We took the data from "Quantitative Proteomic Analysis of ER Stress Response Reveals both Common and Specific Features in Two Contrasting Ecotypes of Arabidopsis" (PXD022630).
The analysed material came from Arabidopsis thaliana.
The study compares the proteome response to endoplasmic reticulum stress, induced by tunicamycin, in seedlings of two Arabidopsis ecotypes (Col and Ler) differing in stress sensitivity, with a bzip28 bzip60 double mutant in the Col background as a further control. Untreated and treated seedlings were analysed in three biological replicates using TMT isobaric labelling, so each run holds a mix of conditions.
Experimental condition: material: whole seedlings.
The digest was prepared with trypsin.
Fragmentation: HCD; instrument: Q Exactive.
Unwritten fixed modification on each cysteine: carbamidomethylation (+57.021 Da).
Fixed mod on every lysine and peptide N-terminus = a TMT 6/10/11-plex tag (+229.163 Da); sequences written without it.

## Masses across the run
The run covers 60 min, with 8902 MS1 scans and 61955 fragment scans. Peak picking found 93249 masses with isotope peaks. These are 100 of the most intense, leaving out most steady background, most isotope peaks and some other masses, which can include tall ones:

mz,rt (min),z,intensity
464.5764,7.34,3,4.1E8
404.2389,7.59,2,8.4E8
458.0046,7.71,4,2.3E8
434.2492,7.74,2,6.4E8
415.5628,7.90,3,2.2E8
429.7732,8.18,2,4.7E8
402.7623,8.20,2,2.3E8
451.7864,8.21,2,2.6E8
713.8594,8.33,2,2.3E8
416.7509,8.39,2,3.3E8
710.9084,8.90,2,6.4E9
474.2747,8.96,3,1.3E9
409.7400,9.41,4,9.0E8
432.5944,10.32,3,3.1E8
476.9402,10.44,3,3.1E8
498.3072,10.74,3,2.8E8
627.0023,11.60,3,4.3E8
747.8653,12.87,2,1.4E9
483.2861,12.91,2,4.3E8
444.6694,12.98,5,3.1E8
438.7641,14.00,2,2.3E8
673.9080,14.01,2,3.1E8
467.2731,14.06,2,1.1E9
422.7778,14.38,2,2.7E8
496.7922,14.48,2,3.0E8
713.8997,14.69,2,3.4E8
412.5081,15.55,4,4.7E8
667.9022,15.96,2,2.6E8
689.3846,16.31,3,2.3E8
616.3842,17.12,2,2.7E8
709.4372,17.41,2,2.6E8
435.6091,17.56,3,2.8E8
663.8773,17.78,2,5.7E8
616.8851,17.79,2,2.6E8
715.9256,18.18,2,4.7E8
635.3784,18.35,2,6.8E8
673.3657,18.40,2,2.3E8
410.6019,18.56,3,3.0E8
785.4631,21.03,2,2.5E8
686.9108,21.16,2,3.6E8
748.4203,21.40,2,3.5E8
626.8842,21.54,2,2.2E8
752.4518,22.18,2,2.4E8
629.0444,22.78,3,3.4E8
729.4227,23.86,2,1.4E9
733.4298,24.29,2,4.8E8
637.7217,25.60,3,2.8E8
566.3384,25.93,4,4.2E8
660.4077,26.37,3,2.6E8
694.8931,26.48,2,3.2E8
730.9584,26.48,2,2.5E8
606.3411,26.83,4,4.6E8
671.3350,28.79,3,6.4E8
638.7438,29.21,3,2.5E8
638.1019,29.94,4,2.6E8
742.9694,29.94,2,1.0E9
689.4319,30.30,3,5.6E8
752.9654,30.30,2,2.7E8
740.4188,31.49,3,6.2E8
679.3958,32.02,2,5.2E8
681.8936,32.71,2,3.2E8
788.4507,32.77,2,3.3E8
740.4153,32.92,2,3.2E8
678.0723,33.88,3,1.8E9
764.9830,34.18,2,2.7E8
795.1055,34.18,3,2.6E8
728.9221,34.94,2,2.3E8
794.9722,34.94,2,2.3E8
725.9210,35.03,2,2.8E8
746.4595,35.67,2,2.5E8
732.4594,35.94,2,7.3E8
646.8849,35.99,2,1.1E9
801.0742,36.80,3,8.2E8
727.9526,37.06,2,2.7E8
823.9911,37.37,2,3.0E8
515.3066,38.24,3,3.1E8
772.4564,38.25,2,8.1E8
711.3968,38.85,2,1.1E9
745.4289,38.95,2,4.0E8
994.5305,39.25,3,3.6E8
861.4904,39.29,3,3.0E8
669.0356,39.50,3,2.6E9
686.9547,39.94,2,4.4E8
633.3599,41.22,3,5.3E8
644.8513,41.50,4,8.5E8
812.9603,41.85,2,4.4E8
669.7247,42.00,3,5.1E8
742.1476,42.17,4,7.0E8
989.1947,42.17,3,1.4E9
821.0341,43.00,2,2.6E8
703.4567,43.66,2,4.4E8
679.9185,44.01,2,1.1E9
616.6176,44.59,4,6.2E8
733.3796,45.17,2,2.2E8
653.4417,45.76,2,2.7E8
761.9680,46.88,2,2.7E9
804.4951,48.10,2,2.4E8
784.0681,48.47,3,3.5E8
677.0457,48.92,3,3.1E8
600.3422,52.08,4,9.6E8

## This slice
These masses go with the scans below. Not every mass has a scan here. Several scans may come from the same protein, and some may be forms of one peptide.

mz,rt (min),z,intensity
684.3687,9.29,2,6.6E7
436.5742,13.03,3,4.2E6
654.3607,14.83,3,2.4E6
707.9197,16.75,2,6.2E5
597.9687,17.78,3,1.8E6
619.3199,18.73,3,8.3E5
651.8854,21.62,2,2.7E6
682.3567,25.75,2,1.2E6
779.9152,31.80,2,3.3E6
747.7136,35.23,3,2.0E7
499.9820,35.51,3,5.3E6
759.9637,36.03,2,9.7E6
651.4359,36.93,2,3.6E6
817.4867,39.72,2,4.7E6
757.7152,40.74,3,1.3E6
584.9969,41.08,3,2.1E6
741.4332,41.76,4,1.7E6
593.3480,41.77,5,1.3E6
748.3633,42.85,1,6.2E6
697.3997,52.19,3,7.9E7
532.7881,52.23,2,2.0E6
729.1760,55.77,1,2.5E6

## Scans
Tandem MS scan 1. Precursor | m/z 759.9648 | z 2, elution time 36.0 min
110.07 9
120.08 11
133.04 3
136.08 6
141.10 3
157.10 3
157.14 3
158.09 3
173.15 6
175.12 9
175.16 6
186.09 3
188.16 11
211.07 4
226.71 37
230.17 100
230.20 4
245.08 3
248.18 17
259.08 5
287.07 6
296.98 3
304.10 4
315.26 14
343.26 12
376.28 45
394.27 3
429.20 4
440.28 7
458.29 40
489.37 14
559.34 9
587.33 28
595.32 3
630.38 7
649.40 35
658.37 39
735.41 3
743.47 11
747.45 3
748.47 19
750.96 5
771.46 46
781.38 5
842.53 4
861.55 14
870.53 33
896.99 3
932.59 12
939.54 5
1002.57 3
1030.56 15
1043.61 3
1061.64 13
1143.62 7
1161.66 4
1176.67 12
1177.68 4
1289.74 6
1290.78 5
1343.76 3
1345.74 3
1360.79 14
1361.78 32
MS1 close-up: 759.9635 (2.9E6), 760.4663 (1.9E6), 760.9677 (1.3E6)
Leading candidate: LDEALVCLK 99%
Source protein: Signal recognition particle subunit SRP72 (At1g67680, Q9FXD4)
Identified fragments:
110.07 9 n/a
120.08 11 n/a
133.04 3 Imm-C(cam)
136.08 6 n/a
141.10 3 n/a
157.10 3 n/a
157.14 3 n/a
158.09 3 n/a
173.15 6 n/a
175.12 9 n/a
175.16 6 n/a
186.09 3 n/a
188.16 11 n/a
211.07 4 n/a
226.71 37 n/a
230.17 100 whole tag
230.20 4 n/a
245.08 3 int DE
248.18 17 n/a
259.08 5 n/a
287.07 6 n/a
296.98 3 n/a
304.10 4 n/a
315.26 14 a1
343.26 12 b1
376.28 45 y1
394.27 3 n/a
429.20 4 int DEAL
440.28 7 n/a
458.29 40 b2
489.37 14 y2
559.34 9 a3
587.33 28 b3
595.32 3 n/a
630.38 7 a4
649.40 35 y3
658.37 39 b4
735.41 3 n/a
743.47 11 a5
747.45 3 n/a
748.47 19 y4
750.96 5 parent-H2O++
771.46 46 b5
781.38 5 n/a
842.53 4 a6
861.55 14 y5
870.53 33 b6
896.99 3 n/a
932.59 12 y6
939.54 5 n/a
1002.57 3 a7
1030.56 15 b7
1043.61 3 n/a
1061.64 13 y7
1143.62 7 n/a
1161.66 4 n/a
1176.67 12 y8
1177.68 4 y8 iso1
1289.74 6 n/a
1290.78 5 n/a
1343.76 3 n/a
1345.74 3 n/a
1360.79 14 n/a
1361.78 32 n/a

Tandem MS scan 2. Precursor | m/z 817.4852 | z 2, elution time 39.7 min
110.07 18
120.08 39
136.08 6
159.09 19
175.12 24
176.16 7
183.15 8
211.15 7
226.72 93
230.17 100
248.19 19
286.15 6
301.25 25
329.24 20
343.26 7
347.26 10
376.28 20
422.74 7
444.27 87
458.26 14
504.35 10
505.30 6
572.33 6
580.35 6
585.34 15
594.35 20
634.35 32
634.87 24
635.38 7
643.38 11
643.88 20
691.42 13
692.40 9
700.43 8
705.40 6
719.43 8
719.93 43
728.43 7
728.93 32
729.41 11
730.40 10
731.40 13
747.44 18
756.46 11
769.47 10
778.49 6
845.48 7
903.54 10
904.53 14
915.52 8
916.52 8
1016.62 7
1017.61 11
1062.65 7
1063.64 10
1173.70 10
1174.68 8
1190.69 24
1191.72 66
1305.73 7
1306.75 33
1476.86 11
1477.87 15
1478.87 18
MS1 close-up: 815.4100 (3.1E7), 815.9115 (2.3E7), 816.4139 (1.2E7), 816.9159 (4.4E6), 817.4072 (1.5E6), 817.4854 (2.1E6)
Leading candidate: VN[Deamidated]QAIFLLTTGAR 50%; VN[Deamidated]QAIFLITTGAR 50%
These differ only by I and L, which have the same mass.
Source protein: Small ribosomal subunit protein uS7z (RPS5A, Q9ZUT9) (or a close relative)
Identified fragments for the first candidate:
110.07 18 n/a
120.08 39 Imm-F
136.08 6 n/a
159.09 19 n/a
175.12 24 y1
176.16 7 n/a
183.15 8 n/a
211.15 7 n/a
226.72 93 n/a
230.17 100 whole tag
248.19 19 n/a
286.15 6 y3-NH3
301.25 25 a1
329.24 20 b1
343.26 7 n/a
347.26 10 n/a
376.28 20 n/a
422.74 7 n/a
444.27 87 b2
458.26 14 n/a
504.35 10 n/a
505.30 6 n/a
572.33 6 b3
580.35 6 n/a
585.34 15 n/a
594.35 20 n/a
634.35 32 n/a
634.87 24 n/a
635.38 7 n/a
643.38 11 b4
643.88 20 n/a
691.42 13 n/a
692.40 9 n/a
700.43 8 n/a
705.40 6 n/a
719.43 8 n/a
719.93 43 n/a
728.43 7 n/a
728.93 32 n/a
729.41 11 n/a
730.40 10 n/a
731.40 13 n/a
747.44 18 n/a
756.46 11 b5
769.47 10 n/a
778.49 6 n/a
845.48 7 n/a
903.54 10 b6
904.53 14 n/a
915.52 8 n/a
916.52 8 n/a
1016.62 7 b7
1017.61 11 n/a
1062.65 7 y10
1063.64 10 n/a
1173.70 10 y11-NH3
1174.68 8 n/a
1190.69 24 y11
1191.72 66 n/a
1305.73 7 y12
1306.75 33 n/a
1476.86 11 n/a
1477.87 15 n/a
1478.87 18 n/a

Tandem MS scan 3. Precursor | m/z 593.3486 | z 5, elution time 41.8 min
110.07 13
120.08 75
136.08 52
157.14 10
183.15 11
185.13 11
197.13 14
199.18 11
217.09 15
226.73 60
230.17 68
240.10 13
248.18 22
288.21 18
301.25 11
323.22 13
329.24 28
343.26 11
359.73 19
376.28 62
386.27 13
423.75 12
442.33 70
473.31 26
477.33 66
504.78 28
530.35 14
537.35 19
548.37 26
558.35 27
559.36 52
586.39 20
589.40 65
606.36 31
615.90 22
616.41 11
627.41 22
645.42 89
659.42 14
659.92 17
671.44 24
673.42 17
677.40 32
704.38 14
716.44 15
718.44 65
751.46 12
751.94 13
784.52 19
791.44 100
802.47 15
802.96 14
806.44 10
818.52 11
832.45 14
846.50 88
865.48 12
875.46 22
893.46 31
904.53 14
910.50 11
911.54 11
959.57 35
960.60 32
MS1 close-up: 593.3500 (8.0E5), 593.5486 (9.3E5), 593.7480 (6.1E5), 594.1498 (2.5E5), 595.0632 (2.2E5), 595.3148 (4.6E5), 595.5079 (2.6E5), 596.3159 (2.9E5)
Leading candidate: VLFEQIIASEGDNSLKDPATK 99%
Source protein: Accelerated cell death 11 (ACD11, O64587)
Identified fragments:
110.07 13 n/a
120.08 75 Imm-F
136.08 52 n/a
157.14 10 int IA-CO
183.15 11 n/a
185.13 11 int IA
197.13 14 n/a
199.18 11 n/a
217.09 15 int SE
226.73 60 n/a
230.17 68 whole tag
240.10 13 n/a
248.18 22 n/a
288.21 18 n/a
301.25 11 a1
323.22 13 y4++
329.24 28 b1
343.26 11 n/a
359.73 19 n/a
376.28 62 y1
386.27 13 n/a
423.75 12 n/a
442.33 70 b2
473.31 26 n/a
477.33 66 y2
504.78 28 n/a
530.35 14 y3-H2O
537.35 19 n/a
548.37 26 y3
558.35 27 n/a
559.36 52 y6++
586.39 20 int LKD
589.40 65 b3
606.36 31 n/a
615.90 22 y7++
616.41 11 y7++ iso1
627.41 22 y4-H2O
645.42 89 y4
659.42 14 y8++
659.92 17 y8++ iso1
671.44 24 n/a
673.42 17 int SLKD
677.40 32 n/a
704.38 14 n/a
716.44 15 y9++
718.44 65 b4
751.46 12 n/a
751.94 13 n/a
784.52 19 n/a
791.44 100 n/a
802.47 15 y11++
802.96 14 y11++ iso1
806.44 10 n/a
818.52 11 n/a
832.45 14 n/a
846.50 88 b5
865.48 12 n/a
875.46 22 n/a
893.46 31 n/a
904.53 14 n/a
910.50 11 y13++
911.54 11 n/a
959.57 35 b6
960.60 32 n/a

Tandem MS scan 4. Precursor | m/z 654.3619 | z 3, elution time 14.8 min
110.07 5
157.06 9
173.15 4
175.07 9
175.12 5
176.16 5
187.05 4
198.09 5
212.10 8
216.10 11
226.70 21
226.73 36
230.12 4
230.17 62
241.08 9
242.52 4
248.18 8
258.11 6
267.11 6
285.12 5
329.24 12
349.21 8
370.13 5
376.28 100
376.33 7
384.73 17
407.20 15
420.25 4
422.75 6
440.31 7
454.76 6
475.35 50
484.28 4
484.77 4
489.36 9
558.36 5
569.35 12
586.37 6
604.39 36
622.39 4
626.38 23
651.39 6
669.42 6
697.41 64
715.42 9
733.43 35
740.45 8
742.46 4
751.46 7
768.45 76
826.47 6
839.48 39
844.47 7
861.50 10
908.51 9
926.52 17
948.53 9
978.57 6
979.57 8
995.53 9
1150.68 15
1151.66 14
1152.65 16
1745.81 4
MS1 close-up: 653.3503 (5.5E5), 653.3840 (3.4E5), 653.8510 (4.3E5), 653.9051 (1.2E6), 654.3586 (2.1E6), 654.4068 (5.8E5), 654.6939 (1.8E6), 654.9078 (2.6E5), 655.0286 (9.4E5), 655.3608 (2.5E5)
Leading candidate: PIEGAAASSSQEEVK 90%
Source protein: Signal recognition particle subunit SRP72 (At1g67680, Q9FXD4)
Identified fragments:
110.07 5 n/a
157.06 9 int SS-H2O
173.15 4 n/a
175.07 9 int SS
175.12 5 n/a
176.16 5 n/a
187.05 4 n/a
198.09 5 int SQ-H2O
212.10 8 int AAS-H2O
216.10 11 int SQ
226.70 21 n/a
226.73 36 n/a
230.12 4 int AAS
230.17 62 whole tag
241.08 9 n/a
242.52 4 n/a
248.18 8 n/a
258.11 6 int QE
267.11 6 n/a
285.12 5 n/a
329.24 12 n/a
349.21 8 n/a
370.13 5 n/a
376.28 100 y1
376.33 7 n/a
384.73 17 n/a
407.20 15 n/a
420.25 4 n/a
422.75 6 n/a
440.31 7 b2
454.76 6 n/a
475.35 50 y2
484.28 4 n/a
484.77 4 n/a
489.36 9 n/a
558.36 5 n/a
569.35 12 b3
586.37 6 y3-H2O
604.39 36 y3
622.39 4 n/a
626.38 23 b4
651.39 6 n/a
669.42 6 a5
697.41 64 b5
715.42 9 y4-H2O
733.43 35 y4
740.45 8 a6
742.46 4 n/a
751.46 7 n/a
768.45 76 b6
826.47 6 n/a
839.48 39 b7
844.47 7 y5-NH3
861.50 10 y5
908.51 9 b8-H2O
926.52 17 b8
948.53 9 y6
978.57 6 n/a
979.57 8 n/a
995.53 9 b9-H2O
1150.68 15 n/a
1151.66 14 n/a
1152.65 16 n/a
1745.81 4 n/a

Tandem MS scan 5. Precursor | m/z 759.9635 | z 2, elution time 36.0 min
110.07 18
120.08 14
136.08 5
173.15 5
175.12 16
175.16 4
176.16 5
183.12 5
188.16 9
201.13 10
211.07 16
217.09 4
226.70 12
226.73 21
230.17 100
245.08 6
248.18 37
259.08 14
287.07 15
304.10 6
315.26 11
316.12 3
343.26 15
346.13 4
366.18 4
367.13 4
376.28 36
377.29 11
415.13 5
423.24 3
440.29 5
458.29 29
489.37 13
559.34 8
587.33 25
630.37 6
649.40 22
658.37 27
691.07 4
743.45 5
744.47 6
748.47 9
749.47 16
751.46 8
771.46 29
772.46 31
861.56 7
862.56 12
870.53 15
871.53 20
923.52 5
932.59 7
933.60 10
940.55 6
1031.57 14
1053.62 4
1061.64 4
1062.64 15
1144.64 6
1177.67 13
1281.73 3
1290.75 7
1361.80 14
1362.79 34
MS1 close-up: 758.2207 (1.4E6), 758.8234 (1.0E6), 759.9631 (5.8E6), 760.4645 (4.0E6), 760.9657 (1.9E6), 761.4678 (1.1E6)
Same precursor as scan 1 and at about the same time. The peaks in common include scan 1's b6, y1, y2, y3, y4, y5, y6 and y7.
Leading candidate: LDEALVCLK 99%
Source protein: Signal recognition particle subunit SRP72 (At1g67680, Q9FXD4)
Identified fragments:
110.07 18 n/a
120.08 14 n/a
136.08 5 n/a
173.15 5 n/a
175.12 16 n/a
175.16 4 n/a
176.16 5 n/a
183.12 5 n/a
188.16 9 n/a
201.13 10 n/a
211.07 16 n/a
217.09 4 n/a
226.70 12 n/a
226.73 21 n/a
230.17 100 whole tag
245.08 6 n/a
248.18 37 n/a
259.08 14 n/a
287.07 15 n/a
304.10 6 n/a
315.26 11 a1
316.12 3 int DEA
343.26 15 b1
346.13 4 n/a
366.18 4 n/a
367.13 4 n/a
376.28 36 y1
377.29 11 y1 iso1
415.13 5 n/a
423.24 3 n/a
440.29 5 b2-H2O
458.29 29 b2
489.37 13 y2
559.34 8 a3
587.33 25 b3
630.37 6 a4
649.40 22 y3
658.37 27 b4
691.07 4 n/a
743.45 5 a5
744.47 6 n/a
748.47 9 y4
749.47 16 n/a
751.46 8 parent-NH3++
771.46 29 b5
772.46 31 n/a
861.56 7 y5
862.56 12 n/a
870.53 15 b6
871.53 20 n/a
923.52 5 n/a
932.59 7 y6
933.60 10 n/a
940.55 6 n/a
1031.57 14 n/a
1053.62 4 n/a
1061.64 4 y7
1062.64 15 n/a
1144.64 6 n/a
1177.67 13 n/a
1281.73 3 n/a
1290.75 7 n/a
1361.80 14 n/a
1362.79 34 n/a

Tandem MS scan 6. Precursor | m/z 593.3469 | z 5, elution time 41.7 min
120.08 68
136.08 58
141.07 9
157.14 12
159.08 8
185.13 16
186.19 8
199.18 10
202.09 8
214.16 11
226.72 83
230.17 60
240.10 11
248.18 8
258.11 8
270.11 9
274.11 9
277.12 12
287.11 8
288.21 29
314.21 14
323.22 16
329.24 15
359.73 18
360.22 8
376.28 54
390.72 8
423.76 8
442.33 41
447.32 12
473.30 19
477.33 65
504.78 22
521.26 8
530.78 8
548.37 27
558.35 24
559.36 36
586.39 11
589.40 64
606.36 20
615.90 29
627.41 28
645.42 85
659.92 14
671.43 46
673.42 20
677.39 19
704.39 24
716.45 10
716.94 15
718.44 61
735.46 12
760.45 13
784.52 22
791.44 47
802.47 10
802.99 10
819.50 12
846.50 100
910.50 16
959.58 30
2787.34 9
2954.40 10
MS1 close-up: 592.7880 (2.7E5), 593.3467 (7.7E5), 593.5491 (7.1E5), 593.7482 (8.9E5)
Same precursor as scan 3 and at about the same time. Shared peaks include that scan's y3, y4, y4++, y6++, y7++, y9++, y11++ and y13++.
Leading candidate: VLFEQIIASEGDNSLKDPATK 99%
Source protein: Accelerated cell death 11 (ACD11, O64587)
Identified fragments:
120.08 68 Imm-F
136.08 58 n/a
141.07 9 int AS-H2O
157.14 12 int IA-CO
159.08 8 int AS
185.13 16 int IA
186.19 8 n/a
199.18 10 n/a
202.09 8 int NS
214.16 11 n/a
226.72 83 n/a
230.17 60 whole tag
240.10 11 int EQ-H2O
248.18 8 n/a
258.11 8 int EQ
270.11 9 n/a
274.11 9 int SEG
277.12 12 int FE
287.11 8 int GDN
288.21 29 n/a
314.21 14 y4-H2O++
323.22 16 y4++
329.24 15 b1
359.73 18 n/a
360.22 8 n/a
376.28 54 y1
390.72 8 n/a
423.76 8 n/a
442.33 41 b2
447.32 12 n/a
473.30 19 int KD
477.33 65 y2
504.78 22 n/a
521.26 8 n/a
530.78 8 n/a
548.37 27 y3
558.35 24 n/a
559.36 36 y6++
586.39 11 int LKD
589.40 64 b3
606.36 20 n/a
615.90 29 y7++
627.41 28 y4-H2O
645.42 85 y4
659.92 14 n/a
671.43 46 n/a
673.42 20 int SLKD
677.39 19 n/a
704.39 24 n/a
716.45 10 y9++
716.94 15 n/a
718.44 61 b4
735.46 12 n/a
760.45 13 y5
784.52 22 n/a
791.44 47 n/a
802.47 10 y11++
802.99 10 y11++ iso1
819.50 12 n/a
846.50 100 b5
910.50 16 y13++
959.58 30 b6
2787.34 9 n/a
2954.40 10 n/a

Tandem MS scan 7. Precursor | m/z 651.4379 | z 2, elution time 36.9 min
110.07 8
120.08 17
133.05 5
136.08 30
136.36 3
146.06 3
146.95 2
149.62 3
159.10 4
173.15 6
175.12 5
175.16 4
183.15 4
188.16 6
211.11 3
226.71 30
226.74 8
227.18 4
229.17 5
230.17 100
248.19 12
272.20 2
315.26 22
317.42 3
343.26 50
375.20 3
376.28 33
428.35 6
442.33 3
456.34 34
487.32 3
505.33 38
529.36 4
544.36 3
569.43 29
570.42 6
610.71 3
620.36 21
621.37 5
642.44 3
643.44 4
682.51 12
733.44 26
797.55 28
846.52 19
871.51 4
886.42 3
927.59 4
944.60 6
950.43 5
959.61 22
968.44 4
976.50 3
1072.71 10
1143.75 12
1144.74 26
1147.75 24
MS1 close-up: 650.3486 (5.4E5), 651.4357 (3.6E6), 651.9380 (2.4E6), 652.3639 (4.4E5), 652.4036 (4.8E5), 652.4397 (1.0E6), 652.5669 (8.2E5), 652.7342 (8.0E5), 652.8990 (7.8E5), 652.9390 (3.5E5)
Leading candidate: IILIDEK 65%; LLLLDEK 30%
These differ only by I and L, which have the same mass.
Source protein: hypothetical protein (AT9943_LOCUS20435, A0A7G2FB47) (or a close relative)
Identified fragments for the first candidate:
110.07 8 n/a
120.08 17 n/a
133.05 5 n/a
136.08 30 n/a
136.36 3 n/a
146.06 3 n/a
146.95 2 n/a
149.62 3 n/a
159.10 4 n/a
173.15 6 n/a
175.12 5 n/a
175.16 4 n/a
183.15 4 n/a
188.16 6 n/a
211.11 3 n/a
226.71 30 n/a
226.74 8 n/a
227.18 4 int IL
229.17 5 n/a
230.17 100 whole tag
248.19 12 n/a
272.20 2 n/a
315.26 22 a1
317.42 3 n/a
343.26 50 b1
375.20 3 n/a
376.28 33 y1
428.35 6 a2
442.33 3 n/a
456.34 34 b2
487.32 3 y2-H2O
505.33 38 y2
529.36 4 n/a
544.36 3 n/a
569.43 29 b3
570.42 6 n/a
610.71 3 n/a
620.36 21 y3
621.37 5 y3 iso1
642.44 3 n/a
643.44 4 n/a
682.51 12 b4
733.44 26 y4
797.55 28 b5
846.52 19 y5
871.51 4 n/a
886.42 3 n/a
927.59 4 n/a
944.60 6 n/a
950.43 5 n/a
959.61 22 y6
968.44 4 n/a
976.50 3 n/a
1072.71 10 n/a
1143.75 12 n/a
1144.74 26 n/a
1147.75 24 n/a

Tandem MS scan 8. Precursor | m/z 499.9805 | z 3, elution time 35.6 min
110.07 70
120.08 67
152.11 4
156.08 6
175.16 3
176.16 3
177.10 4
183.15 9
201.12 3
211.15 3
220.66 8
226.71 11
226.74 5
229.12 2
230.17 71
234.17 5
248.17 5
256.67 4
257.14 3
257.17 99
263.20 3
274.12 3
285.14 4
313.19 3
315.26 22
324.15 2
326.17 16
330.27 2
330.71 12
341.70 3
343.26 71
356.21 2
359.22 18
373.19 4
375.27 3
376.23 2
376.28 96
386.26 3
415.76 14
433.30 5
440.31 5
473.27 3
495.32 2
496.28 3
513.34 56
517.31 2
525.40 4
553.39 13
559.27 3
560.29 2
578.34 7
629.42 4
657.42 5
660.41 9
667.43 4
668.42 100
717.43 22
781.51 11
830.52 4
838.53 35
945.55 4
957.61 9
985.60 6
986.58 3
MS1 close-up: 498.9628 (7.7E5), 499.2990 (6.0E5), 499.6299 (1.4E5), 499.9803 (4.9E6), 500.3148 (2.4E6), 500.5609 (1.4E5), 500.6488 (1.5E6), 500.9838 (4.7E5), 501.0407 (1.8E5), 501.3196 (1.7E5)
Leading candidate: LPIDLGFHK 99%
Source protein: Signal recognition particle subunit SRP72 (At1g67680, Q9FXD4)
Identified fragments:
110.07 70 Imm-H
120.08 67 Imm-F
152.11 4 n/a
156.08 6 n/a
175.16 3 n/a
176.16 3 n/a
177.10 4 n/a
183.15 9 int PI-CO
201.12 3 int ID-CO
211.15 3 int PI
220.66 8 n/a
226.71 11 n/a
226.74 5 n/a
229.12 2 int ID
230.17 71 whole tag
234.17 5 n/a
248.17 5 n/a
256.67 4 n/a
257.14 3 int FH-CO
257.17 99 y2++
263.20 3 n/a
274.12 3 n/a
285.14 4 int FH
313.19 3 n/a
315.26 22 a1
324.15 2 n/a
326.17 16 int PID
330.27 2 n/a
330.71 12 y3++
341.70 3 n/a
343.26 71 b1
356.21 2 n/a
359.22 18 y4++
373.19 4 n/a
375.27 3 n/a
376.23 2 n/a
376.28 96 y1
386.26 3 n/a
415.76 14 y5++
433.30 5 n/a
440.31 5 b2
473.27 3 y6++
495.32 2 y2-H2O
496.28 3 int PIDLG
513.34 56 y2
517.31 2 n/a
525.40 4 a3
553.39 13 b3
559.27 3 n/a
560.29 2 n/a
578.34 7 y8++
629.42 4 n/a
657.42 5 n/a
660.41 9 y3
667.43 4 n/a
668.42 100 b4
717.43 22 y4
781.51 11 b5
830.52 4 y5
838.53 35 b6
945.55 4 n/a
957.61 9 a7
985.60 6 b7
986.58 3 n/a

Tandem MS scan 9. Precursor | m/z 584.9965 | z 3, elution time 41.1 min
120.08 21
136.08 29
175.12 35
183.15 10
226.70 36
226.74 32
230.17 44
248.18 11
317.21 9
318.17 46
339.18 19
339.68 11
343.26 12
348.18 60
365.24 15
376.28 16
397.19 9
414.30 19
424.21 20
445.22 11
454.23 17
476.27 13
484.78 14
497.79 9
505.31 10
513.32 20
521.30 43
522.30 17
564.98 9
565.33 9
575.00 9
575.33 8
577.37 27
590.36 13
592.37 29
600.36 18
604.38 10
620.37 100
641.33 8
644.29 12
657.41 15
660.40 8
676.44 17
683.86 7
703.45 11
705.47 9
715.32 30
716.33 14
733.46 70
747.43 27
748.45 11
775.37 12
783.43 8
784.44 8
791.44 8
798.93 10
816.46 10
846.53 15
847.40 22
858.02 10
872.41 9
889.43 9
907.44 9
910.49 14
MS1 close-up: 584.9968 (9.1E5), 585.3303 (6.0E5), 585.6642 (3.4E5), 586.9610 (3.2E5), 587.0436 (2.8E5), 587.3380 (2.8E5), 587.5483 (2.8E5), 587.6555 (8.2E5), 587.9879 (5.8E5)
Leading candidate: no peptide assigned

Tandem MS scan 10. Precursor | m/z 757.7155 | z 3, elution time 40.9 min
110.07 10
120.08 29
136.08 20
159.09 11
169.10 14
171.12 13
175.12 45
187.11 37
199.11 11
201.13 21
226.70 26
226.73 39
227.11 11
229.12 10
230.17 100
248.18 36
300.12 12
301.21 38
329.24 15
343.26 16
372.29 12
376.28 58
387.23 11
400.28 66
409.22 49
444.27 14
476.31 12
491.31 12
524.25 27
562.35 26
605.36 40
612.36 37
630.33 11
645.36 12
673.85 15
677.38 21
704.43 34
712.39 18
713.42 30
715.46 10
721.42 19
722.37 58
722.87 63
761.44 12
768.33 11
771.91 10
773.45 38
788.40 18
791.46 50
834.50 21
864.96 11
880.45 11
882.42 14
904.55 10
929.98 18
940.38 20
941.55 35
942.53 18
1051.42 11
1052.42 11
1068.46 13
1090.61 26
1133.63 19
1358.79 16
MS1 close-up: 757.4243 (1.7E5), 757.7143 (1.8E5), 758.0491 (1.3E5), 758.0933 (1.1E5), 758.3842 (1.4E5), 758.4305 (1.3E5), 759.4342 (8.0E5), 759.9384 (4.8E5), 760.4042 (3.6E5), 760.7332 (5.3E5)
Leading candidate: VFEVSLADLQGDEDN[Deamidated]AYR 99%
Source protein: Small ribosomal subunit protein eS1z (RPS3AA, Q9CAV0)
Identified fragments:
110.07 10 n/a
120.08 29 Imm-F
136.08 20 Imm-Y
159.09 11 n/a
169.10 14 n/a
171.12 13 n/a
175.12 45 y1
187.11 37 n/a
199.11 11 n/a
201.13 21 n/a
226.70 26 n/a
226.73 39 n/a
227.11 11 n/a
229.12 10 n/a
230.17 100 whole tag
248.18 36 n/a
300.12 12 n/a
301.21 38 n/a
329.24 15 b1
343.26 16 n/a
372.29 12 n/a
376.28 58 n/a
387.23 11 n/a
400.28 66 n/a
409.22 49 y3
444.27 14 n/a
476.31 12 b2
491.31 12 n/a
524.25 27 y4
562.35 26 n/a
605.36 40 b3
612.36 37 n/a
630.33 11 n/a
645.36 12 n/a
673.85 15 n/a
677.38 21 n/a
704.43 34 b4
712.39 18 n/a
713.42 30 n/a
715.46 10 n/a
721.42 19 n/a
722.37 58 n/a
722.87 63 n/a
761.44 12 n/a
768.33 11 y6
771.91 10 n/a
773.45 38 b5-H2O
788.40 18 n/a
791.46 50 b5
834.50 21 n/a
864.96 11 n/a
880.45 11 n/a
882.42 14 n/a
904.55 10 b6
929.98 18 n/a
940.38 20 y8
941.55 35 n/a
942.53 18 n/a
1051.42 11 y9-NH3
1052.42 11 y9-NH3 iso1
1068.46 13 n/a
1090.61 26 b8
1133.63 19 n/a
1358.79 16 n/a

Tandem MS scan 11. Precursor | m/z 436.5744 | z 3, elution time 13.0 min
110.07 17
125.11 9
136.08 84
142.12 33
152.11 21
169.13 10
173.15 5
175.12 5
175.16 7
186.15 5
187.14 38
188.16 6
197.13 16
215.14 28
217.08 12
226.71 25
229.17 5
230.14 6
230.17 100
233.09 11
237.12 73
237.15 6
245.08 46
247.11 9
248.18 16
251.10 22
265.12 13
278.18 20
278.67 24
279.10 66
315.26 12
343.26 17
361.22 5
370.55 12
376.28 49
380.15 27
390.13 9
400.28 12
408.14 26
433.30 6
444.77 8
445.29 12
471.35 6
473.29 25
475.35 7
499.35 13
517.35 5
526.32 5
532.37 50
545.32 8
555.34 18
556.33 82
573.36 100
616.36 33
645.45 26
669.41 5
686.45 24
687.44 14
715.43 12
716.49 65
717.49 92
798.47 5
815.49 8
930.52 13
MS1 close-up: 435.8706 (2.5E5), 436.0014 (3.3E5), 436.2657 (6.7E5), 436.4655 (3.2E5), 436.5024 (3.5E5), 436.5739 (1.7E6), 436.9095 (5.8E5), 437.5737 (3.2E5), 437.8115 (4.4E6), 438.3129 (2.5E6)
Leading candidate: unknown

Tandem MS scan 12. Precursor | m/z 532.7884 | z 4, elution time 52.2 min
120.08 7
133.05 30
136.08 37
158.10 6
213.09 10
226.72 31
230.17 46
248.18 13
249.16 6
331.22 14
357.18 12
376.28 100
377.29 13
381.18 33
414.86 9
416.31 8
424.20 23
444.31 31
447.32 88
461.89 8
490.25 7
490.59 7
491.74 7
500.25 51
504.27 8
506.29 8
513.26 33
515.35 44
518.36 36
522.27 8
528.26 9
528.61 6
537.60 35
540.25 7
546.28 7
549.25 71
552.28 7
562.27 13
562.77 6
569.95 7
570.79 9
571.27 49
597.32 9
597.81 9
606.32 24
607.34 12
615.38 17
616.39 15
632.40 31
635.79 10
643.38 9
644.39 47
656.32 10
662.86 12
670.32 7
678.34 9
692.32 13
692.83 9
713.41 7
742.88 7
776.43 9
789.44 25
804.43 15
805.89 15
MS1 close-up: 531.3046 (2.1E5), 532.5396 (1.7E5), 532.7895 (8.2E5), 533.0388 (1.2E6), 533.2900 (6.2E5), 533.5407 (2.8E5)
Leading candidate: TIAECLADELINAAK plus a calcium ion in place of two protons (+37.947 Da), site not determined 90%
Source protein: Small ribosomal subunit protein uS7z (RPS5A, Q9ZUT9) (or a close relative)
Identified fragments:
120.08 7 n/a
133.05 30 Imm-C(cam)
136.08 37 n/a
158.10 6 n/a
213.09 10 n/a
226.72 31 n/a
230.17 46 whole tag
248.18 13 n/a
249.16 6 n/a
331.22 14 b1
357.18 12 n/a
376.28 100 y1
377.29 13 y1 iso1
381.18 33 n/a
414.86 9 n/a
416.31 8 a2
424.20 23 n/a
444.31 31 b2
447.32 88 y2
461.89 8 n/a
490.25 7 n/a
490.59 7 n/a
491.74 7 n/a
500.25 51 n/a
504.27 8 n/a
506.29 8 n/a
513.26 33 n/a
515.35 44 b3
518.36 36 y3
522.27 8 n/a
528.26 9 n/a
528.61 6 n/a
537.60 35 n/a
540.25 7 n/a
546.28 7 n/a
549.25 71 n/a
552.28 7 n/a
562.27 13 n/a
562.77 6 n/a
569.95 7 n/a
570.79 9 n/a
571.27 49 n/a
597.32 9 y9-H2O++
597.81 9 y9-NH3++
606.32 24 y9++
607.34 12 n/a
615.38 17 y4-NH3
616.39 15 a4
632.40 31 y4
635.79 10 n/a
643.38 9 n/a
644.39 47 b4
656.32 10 n/a
662.86 12 y10++
670.32 7 n/a
678.34 9 n/a
692.32 13 n/a
692.83 9 n/a
713.41 7 n/a
742.88 7 y11++
776.43 9 a5
789.44 25 n/a
804.43 15 b5
805.89 15 n/a

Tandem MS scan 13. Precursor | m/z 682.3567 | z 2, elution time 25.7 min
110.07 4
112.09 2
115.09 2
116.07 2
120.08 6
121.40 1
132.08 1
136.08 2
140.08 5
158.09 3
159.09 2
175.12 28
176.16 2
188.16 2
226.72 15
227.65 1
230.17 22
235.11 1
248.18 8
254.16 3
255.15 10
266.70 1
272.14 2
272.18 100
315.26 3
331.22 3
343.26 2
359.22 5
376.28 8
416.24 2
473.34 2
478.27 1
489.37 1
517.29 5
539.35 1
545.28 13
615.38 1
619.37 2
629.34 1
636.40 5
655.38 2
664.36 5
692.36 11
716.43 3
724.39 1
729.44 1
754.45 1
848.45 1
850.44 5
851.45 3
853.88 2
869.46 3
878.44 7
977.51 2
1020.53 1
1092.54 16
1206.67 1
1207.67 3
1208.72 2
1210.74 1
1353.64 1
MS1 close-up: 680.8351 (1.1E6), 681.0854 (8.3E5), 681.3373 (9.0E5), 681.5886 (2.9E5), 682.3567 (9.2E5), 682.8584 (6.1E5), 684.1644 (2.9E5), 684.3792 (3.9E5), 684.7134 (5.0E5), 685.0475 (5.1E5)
Leading candidate: EGEFWVDPR 99%
Source protein: Probable protein phosphatase 2C 9 (At1g22280, Q9LME4)
Identified fragments:
110.07 4 n/a
112.09 2 Imm-R-NH3
115.09 2 n/a
116.07 2 n/a
120.08 6 Imm-F
121.40 1 n/a
132.08 1 n/a
136.08 2 n/a
140.08 5 n/a
158.09 3 y1-NH3
159.09 2 Imm-W
175.12 28 y1
176.16 2 n/a
188.16 2 n/a
226.72 15 n/a
227.65 1 n/a
230.17 22 whole tag
235.11 1 n/a
248.18 8 n/a
254.16 3 y2-H2O
255.15 10 y2-NH3
266.70 1 n/a
272.14 2 n/a
272.18 100 y2
315.26 3 n/a
331.22 3 a1
343.26 2 n/a
359.22 5 b1
376.28 8 n/a
416.24 2 b2
473.34 2 n/a
478.27 1 n/a
489.37 1 n/a
517.29 5 a3
539.35 1 n/a
545.28 13 b3
615.38 1 n/a
619.37 2 n/a
629.34 1 n/a
636.40 5 n/a
655.38 2 n/a
664.36 5 a4
692.36 11 b4
716.43 3 n/a
724.39 1 n/a
729.44 1 n/a
754.45 1 n/a
848.45 1 n/a
850.44 5 a5
851.45 3 a5 iso1
853.88 2 n/a
869.46 3 n/a
878.44 7 b5
977.51 2 b6
1020.53 1 n/a
1092.54 16 b7
1206.67 1 n/a
1207.67 3 n/a
1208.72 2 n/a
1210.74 1 n/a
1353.64 1 n/a

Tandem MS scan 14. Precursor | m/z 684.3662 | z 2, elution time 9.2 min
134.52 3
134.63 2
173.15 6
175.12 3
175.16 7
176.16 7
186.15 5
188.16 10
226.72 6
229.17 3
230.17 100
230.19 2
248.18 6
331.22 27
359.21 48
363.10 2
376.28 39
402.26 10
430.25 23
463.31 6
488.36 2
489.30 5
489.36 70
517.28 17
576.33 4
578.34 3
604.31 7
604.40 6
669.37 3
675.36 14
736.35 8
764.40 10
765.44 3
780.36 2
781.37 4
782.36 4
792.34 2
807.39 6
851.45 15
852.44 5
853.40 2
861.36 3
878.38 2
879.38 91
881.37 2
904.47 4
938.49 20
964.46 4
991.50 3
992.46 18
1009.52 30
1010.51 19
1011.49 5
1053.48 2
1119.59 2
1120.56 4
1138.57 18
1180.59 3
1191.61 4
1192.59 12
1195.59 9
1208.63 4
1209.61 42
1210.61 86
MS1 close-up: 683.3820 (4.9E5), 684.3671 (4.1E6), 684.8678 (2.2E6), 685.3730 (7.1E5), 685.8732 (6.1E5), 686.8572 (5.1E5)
Leading candidate: EASSCDLK 90%
Source protein: Small ribosomal subunit protein eS1z (RPS3AA, Q9CAV0) (or a close relative)
Identified fragments:
134.52 3 n/a
134.63 2 n/a
173.15 6 n/a
175.12 3 n/a
175.16 7 n/a
176.16 7 n/a
186.15 5 n/a
188.16 10 n/a
226.72 6 n/a
229.17 3 n/a
230.17 100 whole tag
230.19 2 n/a
248.18 6 n/a
331.22 27 a1
359.21 48 b1
363.10 2 int SCD
376.28 39 y1
402.26 10 a2
430.25 23 b2
463.31 6 n/a
488.36 2 n/a
489.30 5 n/a
489.36 70 y2
517.28 17 b3
576.33 4 a4
578.34 3 n/a
604.31 7 b4
604.40 6 n/a
669.37 3 n/a
675.36 14 parent-H2O++
736.35 8 n/a
764.40 10 n/a
765.44 3 n/a
780.36 2 n/a
781.37 4 n/a
782.36 4 n/a
792.34 2 n/a
807.39 6 n/a
851.45 15 y5
852.44 5 y5 iso1
853.40 2 n/a
861.36 3 b6-H2O
878.38 2 n/a
879.38 91 b6
881.37 2 n/a
904.47 4 n/a
938.49 20 y6
964.46 4 a7
991.50 3 n/a
992.46 18 b7
1009.52 30 y7
1010.51 19 n/a
1011.49 5 n/a
1053.48 2 n/a
1119.59 2 n/a
1120.56 4 n/a
1138.57 18 n/a
1180.59 3 n/a
1191.61 4 n/a
1192.59 12 n/a
1195.59 9 n/a
1208.63 4 n/a
1209.61 42 n/a
1210.61 86 n/a

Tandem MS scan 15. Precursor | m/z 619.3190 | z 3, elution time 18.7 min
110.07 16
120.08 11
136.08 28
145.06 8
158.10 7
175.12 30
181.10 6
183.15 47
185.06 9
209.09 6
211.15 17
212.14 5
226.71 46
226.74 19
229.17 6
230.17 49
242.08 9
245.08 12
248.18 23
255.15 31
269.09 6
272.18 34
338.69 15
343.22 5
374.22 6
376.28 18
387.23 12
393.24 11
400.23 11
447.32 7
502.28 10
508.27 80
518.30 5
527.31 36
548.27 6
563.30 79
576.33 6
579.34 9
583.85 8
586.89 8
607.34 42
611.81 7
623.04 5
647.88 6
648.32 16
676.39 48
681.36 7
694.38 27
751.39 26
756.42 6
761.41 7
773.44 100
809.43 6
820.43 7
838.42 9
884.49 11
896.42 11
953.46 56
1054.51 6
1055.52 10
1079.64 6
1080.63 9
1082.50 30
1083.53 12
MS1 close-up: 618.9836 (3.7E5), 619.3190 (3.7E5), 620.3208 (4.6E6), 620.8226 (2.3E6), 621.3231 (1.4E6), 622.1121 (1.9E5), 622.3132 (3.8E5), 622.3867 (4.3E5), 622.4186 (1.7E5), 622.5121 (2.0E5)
Leading candidate: YDVSGSDEPIYQPR via the M+1 peak 99%
Source protein: J domain-containing protein (At3g57340, A0A384L618)
Identified fragments:
110.07 16 n/a
120.08 11 n/a
136.08 28 Imm-Y
145.06 8 int SG
158.10 7 y1-NH3
175.12 30 y1
181.10 6 n/a
183.15 47 int PI-CO
185.06 9 n/a
209.09 6 n/a
211.15 17 int PI
212.14 5 n/a
226.71 46 n/a
226.74 19 n/a
229.17 6 n/a
230.17 49 whole tag
242.08 9 n/a
245.08 12 int DE
248.18 23 n/a
255.15 31 y2-NH3
269.09 6 n/a
272.18 34 y2
338.69 15 n/a
343.22 5 n/a
374.22 6 int PIY
376.28 18 n/a
387.23 12 y6++
393.24 11 b1
400.23 11 y3
447.32 7 n/a
502.28 10 int PIYQ
508.27 80 b2
518.30 5 n/a
527.31 36 n/a
548.27 6 n/a
563.30 79 y4
576.33 6 n/a
579.34 9 a3
583.85 8 n/a
586.89 8 n/a
607.34 42 b3
611.81 7 n/a
623.04 5 n/a
647.88 6 n/a
648.32 16 n/a
676.39 48 y5
681.36 7 n/a
694.38 27 b4
751.39 26 b5
756.42 6 y6-NH3
761.41 7 n/a
773.44 100 y6
809.43 6 n/a
820.43 7 b6-H2O
838.42 9 b6
884.49 11 y7-H2O
896.42 11 n/a
953.46 56 b7
1054.51 6 a8
1055.52 10 a8 iso1
1079.64 6 n/a
1080.63 9 n/a
1082.50 30 b8
1083.53 12 n/a

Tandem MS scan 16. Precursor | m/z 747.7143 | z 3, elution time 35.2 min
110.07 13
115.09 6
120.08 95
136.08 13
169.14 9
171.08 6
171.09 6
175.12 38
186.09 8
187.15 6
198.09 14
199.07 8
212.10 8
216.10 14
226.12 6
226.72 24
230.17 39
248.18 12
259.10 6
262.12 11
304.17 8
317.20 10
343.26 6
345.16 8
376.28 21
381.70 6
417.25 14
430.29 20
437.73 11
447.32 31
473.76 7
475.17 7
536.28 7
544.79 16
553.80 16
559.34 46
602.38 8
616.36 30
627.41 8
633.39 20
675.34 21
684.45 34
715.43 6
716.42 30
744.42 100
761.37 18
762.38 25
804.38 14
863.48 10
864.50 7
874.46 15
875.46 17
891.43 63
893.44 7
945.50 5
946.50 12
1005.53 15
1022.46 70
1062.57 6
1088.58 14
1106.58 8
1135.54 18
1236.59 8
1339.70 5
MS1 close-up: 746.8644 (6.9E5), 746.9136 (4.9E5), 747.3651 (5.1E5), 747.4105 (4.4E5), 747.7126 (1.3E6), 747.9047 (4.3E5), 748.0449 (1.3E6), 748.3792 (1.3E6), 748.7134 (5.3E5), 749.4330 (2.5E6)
Leading candidate: SLEGQFNTLMSEEELER 99%
Source protein: ADP,ATP carrier protein 2, chloroplastic (AATP2, P92935)
Identified fragments:
110.07 13 n/a
115.09 6 n/a
120.08 95 Imm-F
136.08 13 n/a
169.14 9 n/a
171.08 6 n/a
171.09 6 n/a
175.12 38 y1
186.09 8 int GQ
187.15 6 n/a
198.09 14 int NT-H2O
199.07 8 n/a
212.10 8 n/a
216.10 14 int NT
226.12 6 n/a
226.72 24 n/a
230.17 39 whole tag
248.18 12 n/a
259.10 6 int EE
262.12 11 int FN
304.17 8 y2
317.20 10 b1
343.26 6 n/a
345.16 8 n/a
376.28 21 n/a
381.70 6 n/a
417.25 14 y3
430.29 20 b2
437.73 11 n/a
447.32 31 n/a
473.76 7 n/a
475.17 7 int SEEE
536.28 7 n/a
544.79 16 n/a
553.80 16 n/a
559.34 46 b3
602.38 8 n/a
616.36 30 b4
627.41 8 n/a
633.39 20 n/a
675.34 21 y5
684.45 34 n/a
715.43 6 n/a
716.42 30 a5
744.42 100 b5
761.37 18 n/a
762.38 25 n/a
804.38 14 y6
863.48 10 n/a
864.50 7 n/a
874.46 15 b6-NH3
875.46 17 n/a
891.43 63 n/a
893.44 7 n/a
945.50 5 n/a
946.50 12 n/a
1005.53 15 b7
1022.46 70 y8
1062.57 6 n/a
1088.58 14 b8-H2O
1106.58 8 b8
1135.54 18 y9
1236.59 8 y10
1339.70 5 n/a

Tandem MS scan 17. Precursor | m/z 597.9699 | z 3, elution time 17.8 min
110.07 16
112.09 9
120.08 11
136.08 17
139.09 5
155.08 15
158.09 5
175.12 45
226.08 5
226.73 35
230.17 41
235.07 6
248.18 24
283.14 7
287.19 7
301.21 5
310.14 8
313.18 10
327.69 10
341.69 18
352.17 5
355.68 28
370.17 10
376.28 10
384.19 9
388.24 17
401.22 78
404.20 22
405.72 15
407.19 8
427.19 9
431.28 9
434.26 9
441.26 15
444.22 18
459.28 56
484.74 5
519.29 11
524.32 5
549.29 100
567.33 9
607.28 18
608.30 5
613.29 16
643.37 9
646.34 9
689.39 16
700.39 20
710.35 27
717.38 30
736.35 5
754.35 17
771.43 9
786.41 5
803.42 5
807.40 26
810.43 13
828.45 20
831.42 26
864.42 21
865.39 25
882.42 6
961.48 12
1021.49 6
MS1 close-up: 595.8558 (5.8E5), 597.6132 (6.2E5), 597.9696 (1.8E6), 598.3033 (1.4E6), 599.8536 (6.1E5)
Leading candidate: GFDPANPGPPPDPER 99%
Source protein: Signal recognition particle subunit SRP72 (At1g67680, Q9FXD4)
Identified fragments:
110.07 16 n/a
112.09 9 Imm-R-NH3
120.08 11 Imm-F
136.08 17 n/a
139.09 5 n/a
155.08 15 int PG
158.09 5 y1-NH3
175.12 45 y1
226.08 5 n/a
226.73 35 n/a
230.17 41 whole tag
235.07 6 n/a
248.18 24 n/a
283.14 7 int PAN
287.19 7 b1
301.21 5 n/a
310.14 8 int PPD
313.18 10 n/a
327.69 10 n/a
341.69 18 n/a
352.17 5 n/a
355.68 28 y6++
370.17 10 n/a
376.28 10 n/a
384.19 9 y3-NH3
388.24 17 n/a
401.22 78 y3
404.20 22 y7++
405.72 15 n/a
407.19 8 int PPPD
427.19 9 n/a
431.28 9 n/a
434.26 9 b2
441.26 15 n/a
444.22 18 n/a
459.28 56 n/a
484.74 5 n/a
519.29 11 n/a
524.32 5 n/a
549.29 100 b3
567.33 9 n/a
607.28 18 n/a
608.30 5 n/a
613.29 16 y5
643.37 9 n/a
646.34 9 b4
689.39 16 a5
700.39 20 n/a
710.35 27 y6
717.38 30 b5
736.35 5 n/a
754.35 17 n/a
771.43 9 n/a
786.41 5 n/a
803.42 5 a6
807.40 26 y7
810.43 13 n/a
828.45 20 n/a
831.42 26 b6
864.42 21 y8
865.39 25 n/a
882.42 6 n/a
961.48 12 y9
1021.49 6 n/a

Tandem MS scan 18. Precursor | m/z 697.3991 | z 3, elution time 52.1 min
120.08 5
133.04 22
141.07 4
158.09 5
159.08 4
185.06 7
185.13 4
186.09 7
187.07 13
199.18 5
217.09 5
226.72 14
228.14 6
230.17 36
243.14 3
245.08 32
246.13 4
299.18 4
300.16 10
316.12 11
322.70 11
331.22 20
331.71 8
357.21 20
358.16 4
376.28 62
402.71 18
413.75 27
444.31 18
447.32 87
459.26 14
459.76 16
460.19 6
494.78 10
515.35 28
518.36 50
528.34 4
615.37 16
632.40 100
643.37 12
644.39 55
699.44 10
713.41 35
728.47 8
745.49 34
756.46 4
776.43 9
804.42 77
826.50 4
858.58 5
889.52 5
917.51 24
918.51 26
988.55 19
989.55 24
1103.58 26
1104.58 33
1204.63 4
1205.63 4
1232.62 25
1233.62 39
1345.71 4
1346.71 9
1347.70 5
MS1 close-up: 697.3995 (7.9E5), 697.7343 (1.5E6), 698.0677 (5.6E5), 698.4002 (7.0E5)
Against scan 12, this peptide measures about 37.95 Da lighter. Recurring here: that scan's b2, b3, b4, b5, y1, y2, y3 and y4.
Leading candidate: TIAECLADELINAAK 99%
Source protein: Small ribosomal subunit protein uS7z (RPS5A, Q9ZUT9) (or a close relative)
Identified fragments:
120.08 5 n/a
133.04 22 Imm-C(cam)
141.07 4 n/a
158.09 5 int NA-CO
159.08 4 int AD-CO
185.06 7 n/a
185.13 4 int IA
186.09 7 int NA
187.07 13 int AD
199.18 5 n/a
217.09 5 int DE-CO
226.72 14 n/a
228.14 6 int IN
230.17 36 whole tag
243.14 3 int EL
245.08 32 int DE
246.13 4 n/a
299.18 4 int INA
300.16 10 int LAD
316.12 11 int ADE
322.70 11 n/a
331.22 20 n/a
331.71 8 n/a
357.21 20 n/a
358.16 4 int DEL
376.28 62 y1
402.71 18 n/a
413.75 27 n/a
444.31 18 b2
447.32 87 y2
459.26 14 n/a
459.76 16 n/a
460.19 6 int CLAD
494.78 10 n/a
515.35 28 b3
518.36 50 y3
528.34 4 n/a
615.37 16 y4-NH3
632.40 100 y4
643.37 12 n/a
644.39 55 b4
699.44 10 n/a
713.41 35 n/a
728.47 8 y5-NH3
745.49 34 y5
756.46 4 n/a
776.43 9 a5
804.42 77 b5
826.50 4 n/a
858.58 5 y6
889.52 5 a6
917.51 24 b6
918.51 26 b6 iso1
988.55 19 b7
989.55 24 b7 iso1
1103.58 26 b8
1104.58 33 b8 iso1
1204.63 4 a9
1205.63 4 a9 iso1
1232.62 25 b9
1233.62 39 n/a
1345.71 4 b10
1346.71 9 n/a
1347.70 5 n/a

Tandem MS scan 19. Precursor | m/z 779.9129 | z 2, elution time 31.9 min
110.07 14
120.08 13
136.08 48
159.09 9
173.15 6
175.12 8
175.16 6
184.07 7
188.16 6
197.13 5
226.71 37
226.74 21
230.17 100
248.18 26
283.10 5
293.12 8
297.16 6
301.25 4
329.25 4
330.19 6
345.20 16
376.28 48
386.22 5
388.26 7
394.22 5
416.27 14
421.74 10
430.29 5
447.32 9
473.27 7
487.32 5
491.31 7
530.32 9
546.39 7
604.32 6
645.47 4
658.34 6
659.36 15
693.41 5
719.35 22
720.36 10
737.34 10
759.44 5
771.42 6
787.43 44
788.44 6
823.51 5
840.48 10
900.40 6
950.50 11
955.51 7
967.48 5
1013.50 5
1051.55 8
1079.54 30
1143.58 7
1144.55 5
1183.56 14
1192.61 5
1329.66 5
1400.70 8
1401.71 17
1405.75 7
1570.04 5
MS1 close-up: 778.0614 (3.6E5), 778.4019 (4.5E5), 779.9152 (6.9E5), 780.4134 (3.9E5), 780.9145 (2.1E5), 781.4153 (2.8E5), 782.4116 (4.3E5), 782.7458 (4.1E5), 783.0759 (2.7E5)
Leading candidate: WGMDFTTDK 99%
Source protein: Small ribosomal subunit protein eS1z (RPS3AA, Q9CAV0) (or a close relative)
Identified fragments:
110.07 14 n/a
120.08 13 Imm-F
136.08 48 n/a
159.09 9 Imm-W
173.15 6 n/a
175.12 8 n/a
175.16 6 n/a
184.07 7 n/a
188.16 6 n/a
197.13 5 n/a
226.71 37 n/a
226.74 21 n/a
230.17 100 whole tag
248.18 26 n/a
283.10 5 n/a
293.12 8 n/a
297.16 6 n/a
301.25 4 n/a
329.25 4 n/a
330.19 6 n/a
345.20 16 n/a
376.28 48 y1
386.22 5 n/a
388.26 7 a1
394.22 5 n/a
416.27 14 b1
421.74 10 n/a
430.29 5 n/a
447.32 9 n/a
473.27 7 b2
487.32 5 n/a
491.31 7 y2
530.32 9 n/a
546.39 7 n/a
604.32 6 b3
645.47 4 n/a
658.34 6 n/a
659.36 15 n/a
693.41 5 y4
719.35 22 b4
720.36 10 b4 iso1
737.34 10 n/a
759.44 5 n/a
771.42 6 parent-NH3++
787.43 44 n/a
788.44 6 n/a
823.51 5 n/a
840.48 10 y5
900.40 6 n/a
950.50 11 n/a
955.51 7 y6
967.48 5 b6
1013.50 5 n/a
1051.55 8 n/a
1079.54 30 n/a
1143.58 7 y8
1144.55 5 n/a
1183.56 14 b8
1192.61 5 n/a
1329.66 5 n/a
1400.70 8 n/a
1401.71 17 n/a
1405.75 7 n/a
1570.04 5 n/a

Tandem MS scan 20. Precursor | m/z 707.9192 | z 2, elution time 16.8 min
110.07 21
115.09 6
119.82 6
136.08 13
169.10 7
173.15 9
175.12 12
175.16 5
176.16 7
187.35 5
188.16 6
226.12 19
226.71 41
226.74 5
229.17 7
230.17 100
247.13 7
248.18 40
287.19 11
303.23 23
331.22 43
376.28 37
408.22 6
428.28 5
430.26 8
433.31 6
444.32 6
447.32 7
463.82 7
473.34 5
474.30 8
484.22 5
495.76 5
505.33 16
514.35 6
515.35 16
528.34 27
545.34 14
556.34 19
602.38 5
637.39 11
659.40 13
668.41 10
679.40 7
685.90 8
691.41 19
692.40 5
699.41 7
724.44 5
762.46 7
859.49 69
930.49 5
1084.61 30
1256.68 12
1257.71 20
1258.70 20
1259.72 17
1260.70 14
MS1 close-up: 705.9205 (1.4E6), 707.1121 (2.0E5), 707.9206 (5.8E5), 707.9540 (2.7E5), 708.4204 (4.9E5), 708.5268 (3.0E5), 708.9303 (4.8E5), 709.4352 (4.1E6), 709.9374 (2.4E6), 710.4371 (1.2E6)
Leading candidate: TPQPAWEK 99%
Source protein: Transcription factor UNE12 (UNE12, O22768)
Identified fragments:
110.07 21 n/a
115.09 6 n/a
119.82 6 n/a
136.08 13 n/a
169.10 7 n/a
173.15 9 n/a
175.12 12 n/a
175.16 5 n/a
176.16 7 n/a
187.35 5 n/a
188.16 6 n/a
226.12 19 n/a
226.71 41 n/a
226.74 5 n/a
229.17 7 n/a
230.17 100 whole tag
247.13 7 n/a
248.18 40 n/a
287.19 11 n/a
303.23 23 a1
331.22 43 b1
376.28 37 y1
408.22 6 n/a
428.28 5 b2
430.26 8 y5++
433.31 6 n/a
444.32 6 n/a
447.32 7 n/a
463.82 7 n/a
473.34 5 n/a
474.30 8 n/a
484.22 5 int PAWE
495.76 5 n/a
505.33 16 y2
514.35 6 n/a
515.35 16 n/a
528.34 27 a3
545.34 14 n/a
556.34 19 b3
602.38 5 n/a
637.39 11 n/a
659.40 13 n/a
668.41 10 n/a
679.40 7 n/a
685.90 8 n/a
691.41 19 y3
692.40 5 n/a
699.41 7 parent-NH3++
724.44 5 b5
762.46 7 y4
859.49 69 y5
930.49 5 n/a
1084.61 30 y7
1256.68 12 n/a
1257.71 20 n/a
1258.70 20 n/a
1259.72 17 n/a
1260.70 14 n/a

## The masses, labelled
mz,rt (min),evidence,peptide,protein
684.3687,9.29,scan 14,EASSCDLK,RPS3AA (or a close relative)
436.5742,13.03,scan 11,unassigned,-
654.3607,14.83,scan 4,PIEGAAASSSQEEVK,Signal recognition particle subunit SRP72 (Q9FXD4)
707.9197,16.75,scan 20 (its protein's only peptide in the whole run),TPQPAWEK,UNE12 (rests on one peptide)
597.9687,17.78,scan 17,GFDPANPGPPPDPER,Signal recognition particle subunit SRP72 (Q9FXD4)
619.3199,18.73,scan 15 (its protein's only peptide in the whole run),YDVSGSDEPIYQPR via the M+1 peak,J domain-containing protein (A0A384L618) (rests on one peptide)
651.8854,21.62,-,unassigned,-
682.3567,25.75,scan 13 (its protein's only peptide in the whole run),EGEFWVDPR,At1g22280 (rests on one peptide)
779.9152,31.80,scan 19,WGMDFTTDK,RPS3AA (or a close relative)
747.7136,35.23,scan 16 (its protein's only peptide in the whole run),SLEGQFNTLMSEEELER,AATP2 (rests on one peptide)
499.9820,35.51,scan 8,LPIDLGFHK,Signal recognition particle subunit SRP72 (Q9FXD4)
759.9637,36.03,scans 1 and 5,LDEALVCLK,Signal recognition particle subunit SRP72 (Q9FXD4)
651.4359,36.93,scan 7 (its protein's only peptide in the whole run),IILIDEK (I or L uncertain),hypothetical protein (A0A7G2FB47) (or a close relative) (rests on one peptide)
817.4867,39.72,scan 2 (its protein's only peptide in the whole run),VN[Deamidated]QAIFLLTTGAR (I or L uncertain),RPS5A (or a close relative) (rests on one peptide)
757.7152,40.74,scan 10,VFEVSLADLQGDEDN[Deamidated]AYR,RPS3AA
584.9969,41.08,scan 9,unassigned,-
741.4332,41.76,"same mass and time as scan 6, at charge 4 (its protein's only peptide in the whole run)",VLFEQIIASEGDNSLKDPATK,ACD11 (rests on one peptide)
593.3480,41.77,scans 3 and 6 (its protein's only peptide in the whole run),VLFEQIIASEGDNSLKDPATK,ACD11 (rests on one peptide)
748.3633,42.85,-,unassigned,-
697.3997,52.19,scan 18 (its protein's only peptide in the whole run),TIAECLADELINAAK,RPS5A (or a close relative) (rests on one peptide)
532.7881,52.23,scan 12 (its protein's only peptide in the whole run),TIAECLADELINAAK with a calcium ion in place of two protons (+37.947 Da); the site is not settled,RPS5A (or a close relative) (rests on one peptide)
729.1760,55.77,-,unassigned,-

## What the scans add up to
- Scans 1, 4, 5, 8 and 17: 4 peptides of Signal recognition particle subunit SRP72 (At1g67680, Q9FXD4). These scans cover residues 93-101, 111-119, 552-566 and 583-597 of its 664 residues.
- Scans 2, 12 and 18: 2 peptides of Small ribosomal subunit protein uS7z (RPS5A, Q9ZUT9). These scans cover residues 150-162 and 171-185 of its 207 residues. Each could also come from a close relative.
- Scans 10, 14 and 19: 3 peptides of Small ribosomal subunit protein eS1z (RPS3AA, Q9CAV0). These scans cover residues 65-82, 101-109 and 175-182 of its 262 residues. 2 of the peptides could also come from a close relative.